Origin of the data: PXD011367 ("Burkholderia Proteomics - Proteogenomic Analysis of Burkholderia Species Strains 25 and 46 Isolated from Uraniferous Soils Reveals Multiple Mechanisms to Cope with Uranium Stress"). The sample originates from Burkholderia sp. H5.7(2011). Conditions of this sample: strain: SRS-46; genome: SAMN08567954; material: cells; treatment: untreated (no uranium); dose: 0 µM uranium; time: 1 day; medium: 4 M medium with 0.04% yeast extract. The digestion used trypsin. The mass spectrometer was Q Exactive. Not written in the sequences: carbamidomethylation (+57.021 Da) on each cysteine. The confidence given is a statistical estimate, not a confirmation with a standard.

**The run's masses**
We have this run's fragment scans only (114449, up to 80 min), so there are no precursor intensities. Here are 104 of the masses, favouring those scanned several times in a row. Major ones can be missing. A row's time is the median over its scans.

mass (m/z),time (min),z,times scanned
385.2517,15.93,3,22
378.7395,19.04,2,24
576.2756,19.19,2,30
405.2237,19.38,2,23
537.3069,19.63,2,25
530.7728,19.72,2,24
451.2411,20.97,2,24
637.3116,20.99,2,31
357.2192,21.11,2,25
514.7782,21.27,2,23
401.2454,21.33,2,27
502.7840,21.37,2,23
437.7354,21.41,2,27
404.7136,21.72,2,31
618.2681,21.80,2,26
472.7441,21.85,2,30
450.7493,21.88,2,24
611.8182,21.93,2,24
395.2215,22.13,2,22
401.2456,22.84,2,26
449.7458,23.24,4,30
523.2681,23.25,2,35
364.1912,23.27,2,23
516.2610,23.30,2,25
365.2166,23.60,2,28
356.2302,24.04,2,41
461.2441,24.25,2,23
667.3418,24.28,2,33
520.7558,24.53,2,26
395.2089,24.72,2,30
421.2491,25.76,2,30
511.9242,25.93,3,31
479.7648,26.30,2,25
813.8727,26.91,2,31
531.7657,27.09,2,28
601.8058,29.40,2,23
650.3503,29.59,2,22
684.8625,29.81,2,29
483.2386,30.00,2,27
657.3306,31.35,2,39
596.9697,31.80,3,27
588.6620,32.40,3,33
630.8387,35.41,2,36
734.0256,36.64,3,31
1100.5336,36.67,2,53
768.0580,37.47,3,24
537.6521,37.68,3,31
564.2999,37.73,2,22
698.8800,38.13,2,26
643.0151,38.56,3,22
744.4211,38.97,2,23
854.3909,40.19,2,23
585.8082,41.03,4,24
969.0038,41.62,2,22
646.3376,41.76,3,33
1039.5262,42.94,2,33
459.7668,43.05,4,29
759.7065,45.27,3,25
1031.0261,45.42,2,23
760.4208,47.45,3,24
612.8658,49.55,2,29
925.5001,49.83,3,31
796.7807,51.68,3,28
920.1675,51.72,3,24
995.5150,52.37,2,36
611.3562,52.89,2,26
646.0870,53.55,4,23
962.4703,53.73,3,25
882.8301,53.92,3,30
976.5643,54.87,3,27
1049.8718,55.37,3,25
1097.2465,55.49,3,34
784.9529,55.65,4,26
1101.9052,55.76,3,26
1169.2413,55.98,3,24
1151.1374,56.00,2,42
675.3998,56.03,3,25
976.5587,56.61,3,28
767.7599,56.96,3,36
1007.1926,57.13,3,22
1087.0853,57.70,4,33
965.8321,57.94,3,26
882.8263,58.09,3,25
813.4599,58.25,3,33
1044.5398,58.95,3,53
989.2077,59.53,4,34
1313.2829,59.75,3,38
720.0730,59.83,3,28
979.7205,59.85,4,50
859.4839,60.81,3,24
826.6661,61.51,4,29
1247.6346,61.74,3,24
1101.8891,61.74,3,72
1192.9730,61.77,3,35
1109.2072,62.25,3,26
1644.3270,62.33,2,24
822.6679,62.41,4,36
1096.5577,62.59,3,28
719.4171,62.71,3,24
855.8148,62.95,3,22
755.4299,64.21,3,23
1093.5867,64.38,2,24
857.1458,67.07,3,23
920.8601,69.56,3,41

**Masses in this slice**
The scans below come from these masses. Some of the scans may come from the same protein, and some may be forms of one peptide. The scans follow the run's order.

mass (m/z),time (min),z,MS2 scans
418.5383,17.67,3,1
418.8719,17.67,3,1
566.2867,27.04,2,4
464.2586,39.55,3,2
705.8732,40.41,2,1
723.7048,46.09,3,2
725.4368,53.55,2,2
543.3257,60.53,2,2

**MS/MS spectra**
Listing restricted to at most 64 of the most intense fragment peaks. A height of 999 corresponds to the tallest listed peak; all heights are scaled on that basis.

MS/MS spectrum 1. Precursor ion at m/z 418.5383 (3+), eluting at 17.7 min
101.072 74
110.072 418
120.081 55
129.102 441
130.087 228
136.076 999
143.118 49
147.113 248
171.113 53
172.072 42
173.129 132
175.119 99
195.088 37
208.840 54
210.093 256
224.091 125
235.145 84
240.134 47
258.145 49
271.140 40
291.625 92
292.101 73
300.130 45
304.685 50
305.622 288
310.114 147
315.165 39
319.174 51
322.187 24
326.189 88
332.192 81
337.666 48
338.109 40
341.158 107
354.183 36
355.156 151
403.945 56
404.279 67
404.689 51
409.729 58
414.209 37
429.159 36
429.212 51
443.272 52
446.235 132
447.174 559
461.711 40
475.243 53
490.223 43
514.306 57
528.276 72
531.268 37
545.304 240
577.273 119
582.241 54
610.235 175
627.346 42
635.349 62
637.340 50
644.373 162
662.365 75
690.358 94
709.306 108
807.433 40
Assignment: HGDHYVVNGQK
Match probability: 0.99
Other contenders: none close
Source protein: Pimeloyl-CoA dehydrogenase large subunit (DM43_5043, A0AA89CI36, Burkholderia cepacia)
Labelled peaks: 101.072: imm. Q; 110.072: imm. H; 129.102: y1-H2O; 130.087: y1-NH3; 136.076: imm. Y; 147.113: y1; 172.072: NG internal; 195.088: b2; 224.091: b4^2; 258.145: y2-NH3; 271.140: VNG internal; 292.101: b3-H2O; 300.130: NGQ internal; 305.622: b5^2; 310.114: b3; 315.165: y3-NH3; 332.192: y3; 355.156: b6^2; 404.689: b7^2; 429.159: b4-H2O; 429.212: y4-NH3; 446.235: y4; 447.174: b4; 461.711: b8^2; 490.223: b9^2; 528.276: y5-NH3; 545.304: y5; 582.241: a5; 610.235: b5; 627.346: y6-NH3; 644.373: y6; 709.306: b6; 807.433: y7

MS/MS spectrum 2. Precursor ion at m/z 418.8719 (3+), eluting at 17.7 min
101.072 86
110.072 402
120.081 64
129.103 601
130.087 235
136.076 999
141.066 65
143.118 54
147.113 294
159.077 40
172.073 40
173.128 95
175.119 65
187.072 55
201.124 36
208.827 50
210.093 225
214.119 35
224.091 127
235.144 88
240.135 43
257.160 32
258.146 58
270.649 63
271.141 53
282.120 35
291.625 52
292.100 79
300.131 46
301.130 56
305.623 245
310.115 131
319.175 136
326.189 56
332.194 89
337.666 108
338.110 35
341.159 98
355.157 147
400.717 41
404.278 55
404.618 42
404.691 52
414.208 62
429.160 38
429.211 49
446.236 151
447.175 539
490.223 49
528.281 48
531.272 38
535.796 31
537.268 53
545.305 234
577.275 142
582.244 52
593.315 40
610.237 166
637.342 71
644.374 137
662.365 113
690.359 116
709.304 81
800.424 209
Assignment: HGDHYVVNGQK via the M+1 peak
Match probability: 0.99
Other contenders: none close
Source protein: Pimeloyl-CoA dehydrogenase large subunit (DM43_5043, A0AA89CI36, Burkholderia cepacia)
Labelled peaks: 101.072: imm. Q; 110.072: imm. H; 129.103: y1-H2O; 130.087: y1-NH3; 136.076: imm. Y; 147.113: y1; 172.073: NG internal; 214.119: VN internal; 224.091: b4^2; 257.160: y2-H2O; 258.146: y2-NH3; 271.141: VNG internal; 282.120: a3; 300.131: NGQ internal; 301.130: HY internal; 305.623: b5^2; 310.115: b3; 332.194: y3; 355.157: b6^2; 404.691: b7^2; 429.160: b4-H2O; 429.211: y4-NH3; 446.236: y4; 447.175: b4; 490.223: b9^2; 528.281: y5-NH3; 545.305: y5; 582.244: a5; 610.237: b5; 644.374: y6; 709.304: b6

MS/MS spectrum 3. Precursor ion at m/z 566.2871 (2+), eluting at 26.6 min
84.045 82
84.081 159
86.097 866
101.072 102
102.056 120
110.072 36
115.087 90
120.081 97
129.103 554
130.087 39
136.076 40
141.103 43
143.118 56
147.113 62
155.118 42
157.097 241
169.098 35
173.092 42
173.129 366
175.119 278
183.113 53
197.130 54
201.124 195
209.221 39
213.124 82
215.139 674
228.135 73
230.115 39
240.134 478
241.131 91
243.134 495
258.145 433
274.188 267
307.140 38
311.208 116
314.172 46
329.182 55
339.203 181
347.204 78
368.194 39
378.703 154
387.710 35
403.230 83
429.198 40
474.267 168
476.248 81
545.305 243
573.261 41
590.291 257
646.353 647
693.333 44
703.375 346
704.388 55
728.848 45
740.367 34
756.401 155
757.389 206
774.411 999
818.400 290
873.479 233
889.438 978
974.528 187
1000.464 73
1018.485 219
Assignment: LEADLNETAR
Match probability: 0.99
Other contenders: none close
Source protein: lipopolysaccharide heptosyltransferase II (WK57_13480, A0AA40V049, Burkholderia ubonensis)
Labelled peaks: 84.045: imm. E-H2O; 86.097: imm. L/I; 102.056: imm. E; 175.119: y1; 215.139: a2; 243.134: b2; 314.172: b3; 347.204: y3; 429.198: b4; 476.248: y4; 573.261: y5-NH3; 590.291: y5; 703.375: y6; 818.400: y7; 889.438: y8; 1000.464: y9-H2O; 1018.485: y9
Likely co-fragmented peptide: GVTVQTAAEVR (2+, m/z 565.81): 157.097: b2; 258.145: b3; 274.188: y2; 403.230: y3; 474.267: y4; 545.305: y5; 646.353: y6; 774.411: y7; 873.479: y8; 974.528: y9

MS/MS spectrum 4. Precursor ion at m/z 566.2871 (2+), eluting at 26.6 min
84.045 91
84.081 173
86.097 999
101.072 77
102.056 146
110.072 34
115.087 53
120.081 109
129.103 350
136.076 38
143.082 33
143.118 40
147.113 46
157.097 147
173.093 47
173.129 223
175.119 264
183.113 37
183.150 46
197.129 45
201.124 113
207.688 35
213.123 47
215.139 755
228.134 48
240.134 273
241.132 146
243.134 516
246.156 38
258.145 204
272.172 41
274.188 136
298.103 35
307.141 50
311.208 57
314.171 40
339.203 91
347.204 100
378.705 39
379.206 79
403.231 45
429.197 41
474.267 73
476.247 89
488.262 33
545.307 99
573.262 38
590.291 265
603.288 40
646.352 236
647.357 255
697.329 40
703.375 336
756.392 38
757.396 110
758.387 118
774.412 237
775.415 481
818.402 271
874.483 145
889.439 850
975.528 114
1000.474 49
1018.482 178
The same precursor as scan 3 and at about the same time. Shared peaks include scan 3's y1, y3, y4, y5, y6, y7, y8 and y9.
Assignment: LEADLNETAR
Match probability: 0.99
Other contenders: none close
Source protein: lipopolysaccharide heptosyltransferase II (WK57_13480, A0AA40V049, Burkholderia ubonensis)
Labelled peaks: 84.045: imm. E-H2O; 86.097: imm. L/I; 102.056: imm. E; 173.093: TA internal; 175.119: y1; 215.139: a2; 228.134: LN internal; 243.134: b2; 246.156: y2; 314.171: b3; 347.204: y3; 429.197: b4; 476.247: y4; 573.262: y5-NH3; 590.291: y5; 703.375: y6; 818.402: y7; 889.439: y8; 1000.474: y9-H2O; 1018.482: y9
Likely co-fragmented peptide: GVTVQTAAEVR (2+, m/z 565.81): 157.097: b2; 258.145: b3; 274.188: y2; 403.231: y3; 474.267: y4; 545.307: y5; 646.352: y6; 774.412: y7

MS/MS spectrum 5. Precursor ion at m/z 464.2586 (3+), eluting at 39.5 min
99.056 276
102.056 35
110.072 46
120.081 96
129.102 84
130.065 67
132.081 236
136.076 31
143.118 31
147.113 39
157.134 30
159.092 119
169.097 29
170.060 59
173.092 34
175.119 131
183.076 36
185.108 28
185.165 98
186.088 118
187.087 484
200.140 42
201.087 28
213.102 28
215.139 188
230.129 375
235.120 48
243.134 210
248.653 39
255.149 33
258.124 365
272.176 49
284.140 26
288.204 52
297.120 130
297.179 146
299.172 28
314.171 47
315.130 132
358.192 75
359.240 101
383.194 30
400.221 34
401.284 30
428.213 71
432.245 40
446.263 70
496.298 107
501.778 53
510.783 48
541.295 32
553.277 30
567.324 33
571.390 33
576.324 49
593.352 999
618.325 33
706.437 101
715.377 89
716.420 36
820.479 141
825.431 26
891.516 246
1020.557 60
Assignment: AWLEANLPHALR
Match probability: 0.99
Other contenders: none close
Source protein: Pimeloyl-CoA dehydrogenase large subunit (DM43_5043, A0AA89CI36, Burkholderia cepacia)
Labelled peaks: 102.056: imm. E; 110.072: imm. H; 159.092: imm. W; 173.092: EA-CO internal; 175.119: y1; 183.076: EA-H2O internal; 186.088: AN internal; 201.087: EA internal; 215.139: LE-CO internal; 230.129: a2; 235.120: PH internal; 243.134: LE internal; 248.653: y4^2; 258.124: b2; 288.204: y2; 297.120: EAN-H2O internal; 297.179: y5^2; 299.172: ANL internal; 314.171: LEA internal; 315.130: EAN internal; 359.240: y3; 428.213: LEAN internal; 446.263: y8^2; 496.298: y4; 501.778: y9-H2O^2; 510.783: y9^2; 553.277: b5-H2O; 567.324: y10^2; 576.324: y5-NH3; 593.352: y5; 706.437: y6; 820.479: y7; 891.516: y8; 1020.557: y9

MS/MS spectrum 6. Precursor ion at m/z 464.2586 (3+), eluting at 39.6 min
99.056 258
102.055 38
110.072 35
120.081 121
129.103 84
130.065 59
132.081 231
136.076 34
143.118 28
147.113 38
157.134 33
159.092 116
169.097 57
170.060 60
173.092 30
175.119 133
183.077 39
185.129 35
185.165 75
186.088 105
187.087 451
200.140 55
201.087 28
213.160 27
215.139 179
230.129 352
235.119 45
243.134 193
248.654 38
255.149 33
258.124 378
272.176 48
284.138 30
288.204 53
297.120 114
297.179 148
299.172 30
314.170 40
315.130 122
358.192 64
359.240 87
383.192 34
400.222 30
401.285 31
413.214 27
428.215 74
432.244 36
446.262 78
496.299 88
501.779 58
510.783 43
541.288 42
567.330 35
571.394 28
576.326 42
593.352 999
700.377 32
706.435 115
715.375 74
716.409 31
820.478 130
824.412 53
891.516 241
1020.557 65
The same precursor as scan 5 and at about the same time. The peaks in common include scan 5's y5^2, y6, y7, y8, y8^2, y9, y9^2 and y10^2.
Assignment: AWLEANLPHALR
Match probability: 0.99
Other contenders: none close
Source protein: Pimeloyl-CoA dehydrogenase large subunit (DM43_5043, A0AA89CI36, Burkholderia cepacia)
Labelled peaks: 102.055: imm. E; 110.072: imm. H; 157.134: AL-CO internal; 159.092: imm. W; 173.092: EA-CO internal; 175.119: y1; 183.077: EA-H2O internal; 185.129: AL internal; 186.088: AN internal; 201.087: EA internal; 215.139: LE-CO internal; 230.129: a2; 235.119: PH internal; 243.134: LE internal; 248.654: y4^2; 258.124: b2; 288.204: y2; 297.120: EAN-H2O internal; 297.179: y5^2; 299.172: ANL internal; 314.170: LEA internal; 315.130: EAN internal; 359.240: y3; 428.215: LEAN internal; 446.262: y8^2; 496.299: y4; 501.779: y9-H2O^2; 510.783: y9^2; 567.330: y10^2; 576.326: y5-NH3; 593.352: y5; 706.435: y6; 820.478: y7; 891.516: y8; 1020.557: y9

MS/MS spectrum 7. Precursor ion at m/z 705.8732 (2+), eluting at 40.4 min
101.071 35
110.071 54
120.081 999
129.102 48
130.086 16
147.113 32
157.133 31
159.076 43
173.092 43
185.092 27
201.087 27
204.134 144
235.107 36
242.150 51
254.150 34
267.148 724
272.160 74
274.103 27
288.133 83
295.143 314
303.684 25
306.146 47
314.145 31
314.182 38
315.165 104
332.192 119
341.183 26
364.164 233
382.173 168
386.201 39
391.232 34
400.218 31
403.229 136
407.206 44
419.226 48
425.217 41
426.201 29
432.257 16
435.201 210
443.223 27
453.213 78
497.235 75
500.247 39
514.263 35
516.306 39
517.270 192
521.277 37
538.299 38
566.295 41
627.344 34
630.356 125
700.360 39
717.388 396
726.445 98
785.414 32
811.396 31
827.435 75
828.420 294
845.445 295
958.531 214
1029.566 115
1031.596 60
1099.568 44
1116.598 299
Assignment: unknown

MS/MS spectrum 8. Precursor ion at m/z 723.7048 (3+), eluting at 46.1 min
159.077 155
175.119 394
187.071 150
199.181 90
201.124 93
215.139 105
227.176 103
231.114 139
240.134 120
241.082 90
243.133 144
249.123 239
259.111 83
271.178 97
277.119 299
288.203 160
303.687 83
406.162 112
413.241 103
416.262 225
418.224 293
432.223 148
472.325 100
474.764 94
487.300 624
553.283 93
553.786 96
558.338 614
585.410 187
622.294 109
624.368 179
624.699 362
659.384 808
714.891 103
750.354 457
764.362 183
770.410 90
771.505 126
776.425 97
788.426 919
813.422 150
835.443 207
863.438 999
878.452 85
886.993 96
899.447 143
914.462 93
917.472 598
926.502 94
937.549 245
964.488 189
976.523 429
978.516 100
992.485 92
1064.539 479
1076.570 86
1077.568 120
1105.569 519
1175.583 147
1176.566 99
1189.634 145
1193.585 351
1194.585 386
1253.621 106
Assignment: VGVGHGDQLIEFEETAAQLR
Match probability: 0.99
Other contenders: none close
Source protein: 2-hydroxychromene-2-carboxylate isomerase (WK67_07335, A0AAU8UB43, Burkholderia ubonensis)
Labelled peaks: 175.119: y1; 199.181: LI-CO internal; 215.139: IE-CO internal; 227.176: LI internal; 243.133: IE internal; 249.123: EF-CO internal; 271.178: y2-NH3; 277.119: EF internal; 288.203: y2; 406.162: EFE internal; 416.262: y3; 432.223: b9^2; 487.300: y4; 553.283: b11^2; 553.786: b11^2 isotope; 558.338: y5; 622.294: b7; 659.384: y6; 750.354: b8; 770.410: y7-H2O; 788.426: y7; 835.443: a9; 863.438: b9; 917.472: y8; 976.523: b10; 1064.539: y9; 1077.568: a11; 1105.569: b11; 1176.566: y10-NH3; 1193.585: y10; 1194.585: y10 isotope

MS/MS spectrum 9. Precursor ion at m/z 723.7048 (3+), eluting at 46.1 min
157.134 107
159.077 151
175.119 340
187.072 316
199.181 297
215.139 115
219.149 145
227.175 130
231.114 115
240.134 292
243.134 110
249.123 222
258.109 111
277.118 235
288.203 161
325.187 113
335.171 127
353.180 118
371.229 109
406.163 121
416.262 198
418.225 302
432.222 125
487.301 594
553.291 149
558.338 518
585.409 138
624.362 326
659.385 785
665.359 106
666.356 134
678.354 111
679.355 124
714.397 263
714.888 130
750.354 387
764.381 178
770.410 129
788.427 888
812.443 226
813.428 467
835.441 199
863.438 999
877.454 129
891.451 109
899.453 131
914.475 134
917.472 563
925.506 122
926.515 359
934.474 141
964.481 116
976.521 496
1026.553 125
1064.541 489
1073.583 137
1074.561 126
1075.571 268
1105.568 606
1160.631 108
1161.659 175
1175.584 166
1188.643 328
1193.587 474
Same precursor as scan 8 and at about the same time. The peaks in common include scan 8's y3, y4, y5, y6, y7, y8, y9 and y10.
Assignment: VGVGHGDQLIEFEETAAQLR
Match probability: 0.99
Other contenders: none close
Source protein: 2-hydroxychromene-2-carboxylate isomerase (WK67_07335, A0AAU8UB43, Burkholderia ubonensis)
Labelled peaks: 175.119: y1; 199.181: LI-CO internal; 215.139: IE-CO internal; 227.175: LI internal; 243.134: IE internal; 249.123: EF-CO internal; 277.118: EF internal; 288.203: y2; 406.163: EFE internal; 416.262: y3; 432.222: b9^2; 487.301: y4; 553.291: b11^2; 558.338: y5; 659.385: y6; 750.354: b8; 770.410: y7-H2O; 788.427: y7; 835.441: a9; 863.438: b9; 899.453: y8-H2O; 917.472: y8; 976.521: b10; 1064.541: y9; 1105.568: b11; 1175.584: y10-H2O; 1193.587: y10

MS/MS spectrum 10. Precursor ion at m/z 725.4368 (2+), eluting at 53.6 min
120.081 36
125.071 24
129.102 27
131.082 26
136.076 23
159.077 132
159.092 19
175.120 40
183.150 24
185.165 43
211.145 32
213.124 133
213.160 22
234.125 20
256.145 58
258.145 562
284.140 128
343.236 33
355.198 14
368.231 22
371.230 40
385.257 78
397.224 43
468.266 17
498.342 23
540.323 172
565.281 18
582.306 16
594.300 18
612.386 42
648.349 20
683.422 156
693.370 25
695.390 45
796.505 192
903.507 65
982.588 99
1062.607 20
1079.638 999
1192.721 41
Assignment: SAVIPWLANIPLR
Match probability: 0.99
Other contenders: none close
Source protein: lipopolysaccharide heptosyltransferase II (WK57_13480, A0AA40V049, Burkholderia ubonensis)
Labelled peaks: 131.082: a2; 159.077: b2; 159.092: imm. W; 175.120: y1; 183.150: IP-CO internal; 185.165: VI-CO internal; 211.145: IP internal; 213.160: VI internal; 256.145: PW-CO internal; 258.145: b3; 284.140: PW internal; 343.236: a4; 368.231: y3-NH3; 371.230: b4; 385.257: y3; 397.224: IPW internal; 498.342: y4; 540.323: y9^2; 582.306: PWLAN internal; 612.386: y5; 683.422: y6; 695.390: PWLANI internal; 796.505: y7; 982.588: y8; 1062.607: y9-NH3; 1079.638: y9; 1192.721: y10

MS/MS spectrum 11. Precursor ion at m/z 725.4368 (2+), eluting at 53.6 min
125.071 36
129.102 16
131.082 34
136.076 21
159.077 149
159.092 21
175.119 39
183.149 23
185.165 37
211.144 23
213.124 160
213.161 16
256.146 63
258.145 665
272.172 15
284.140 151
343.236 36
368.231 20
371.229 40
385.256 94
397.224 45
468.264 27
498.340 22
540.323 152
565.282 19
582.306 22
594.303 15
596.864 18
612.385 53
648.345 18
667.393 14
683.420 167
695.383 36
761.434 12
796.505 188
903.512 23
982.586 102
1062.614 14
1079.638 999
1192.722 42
Same precursor as scan 10 and at about the same time. The peaks in common include that scan's y4, y5, y6, y7, y8, y9, y9^2 and y10.
Assignment: SAVIPWLANIPLR
Match probability: 0.99
Other contenders: none close
Source protein: lipopolysaccharide heptosyltransferase II (WK57_13480, A0AA40V049, Burkholderia ubonensis)
Labelled peaks: 131.082: a2; 159.077: b2; 159.092: imm. W; 175.119: y1; 183.149: IP-CO internal; 185.165: VI-CO internal; 211.144: IP internal; 213.161: VI internal; 256.146: PW-CO internal; 258.145: b3; 284.140: PW internal; 343.236: a4; 368.231: y3-NH3; 371.229: b4; 385.256: y3; 397.224: IPW internal; 468.264: PWLA internal; 498.340: y4; 540.323: y9^2; 582.306: PWLAN internal; 596.864: y10^2; 612.385: y5; 683.420: y6; 796.505: y7; 982.586: y8; 1062.614: y9-NH3; 1079.638: y9; 1192.722: y10

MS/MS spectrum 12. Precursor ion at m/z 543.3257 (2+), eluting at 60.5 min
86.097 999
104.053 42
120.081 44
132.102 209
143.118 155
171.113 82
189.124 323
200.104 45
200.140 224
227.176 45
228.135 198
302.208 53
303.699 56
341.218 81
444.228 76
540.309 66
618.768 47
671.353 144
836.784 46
Assignment: NIIAQMILGL
Match probability: 0.99
Other contenders: none close
Source protein: Pimeloyl-CoA dehydrogenase large subunit (DM43_5043, A0AA89CI36, Burkholderia cepacia)
Labelled peaks: 86.097: imm. L/I; 104.053: imm. M; 132.102: y1; 171.113: y2-H2O; 189.124: y2; 200.104: AQ internal; 200.140: a2; 227.176: II internal; 228.135: b2; 302.208: y3; 341.218: b3; 444.228: IAQM internal; 540.309: b5; 671.353: b6

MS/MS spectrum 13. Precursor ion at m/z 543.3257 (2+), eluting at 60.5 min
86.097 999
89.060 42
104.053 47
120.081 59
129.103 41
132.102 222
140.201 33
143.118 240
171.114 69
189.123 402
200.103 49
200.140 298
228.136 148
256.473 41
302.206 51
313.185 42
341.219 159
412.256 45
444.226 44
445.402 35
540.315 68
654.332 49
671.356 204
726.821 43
The same precursor as scan 12 and at about the same time. Recurring here: that scan's b2, b3, b5, b6, y1, y2 and y3.
Assignment: NIIAQMILGL
Match probability: 0.99
Other contenders: none close
Source protein: Pimeloyl-CoA dehydrogenase large subunit (DM43_5043, A0AA89CI36, Burkholderia cepacia)
Labelled peaks: 86.097: imm. L/I; 104.053: imm. M; 132.102: y1; 171.114: y2-H2O; 189.123: y2; 200.103: AQ internal; 200.140: a2; 228.136: b2; 302.206: y3; 313.185: IAQ internal; 341.219: b3; 412.256: b4; 444.226: IAQM internal; 540.315: b5; 654.332: b6-NH3; 671.356: b6

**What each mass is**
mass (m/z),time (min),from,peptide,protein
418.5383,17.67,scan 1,HGDHYVVNGQK,Pimeloyl-CoA dehydrogenase large subunit (A0AA89CI36)
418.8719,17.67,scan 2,HGDHYVVNGQK via the M+1 peak,Pimeloyl-CoA dehydrogenase large subunit (A0AA89CI36)
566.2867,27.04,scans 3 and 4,LEADLNETAR,lipopolysaccharide heptosyltransferase II (A0AA40V049)
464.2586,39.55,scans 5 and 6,AWLEANLPHALR,Pimeloyl-CoA dehydrogenase large subunit (A0AA89CI36)
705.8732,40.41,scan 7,unassigned,-
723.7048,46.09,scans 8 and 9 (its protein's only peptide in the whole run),VGVGHGDQLIEFEETAAQLR,2-hydroxychromene-2-carboxylate isomerase (A0AAU8UB43) (rests on one peptide)
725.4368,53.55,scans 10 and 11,SAVIPWLANIPLR,lipopolysaccharide heptosyltransferase II (A0AA40V049)
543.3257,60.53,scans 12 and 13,NIIAQMILGL,Pimeloyl-CoA dehydrogenase large subunit (A0AA89CI36)

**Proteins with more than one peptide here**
- Scans 1, 2, 5, 6, 12 and 13: 3 peptides of Pimeloyl-CoA dehydrogenase large subunit (DM43_5043, A0AA89CI36, Burkholderia cepacia). These scans cover residues 18-29, 147-157 and 389-398 of its 398 residues.
- Scans 3, 4, 10 and 11: 2 peptides of lipopolysaccharide heptosyltransferase II (WK57_13480, A0AA40V049, Burkholderia ubonensis). These scans cover residues 94-106 and 162-171 of its 346 residues.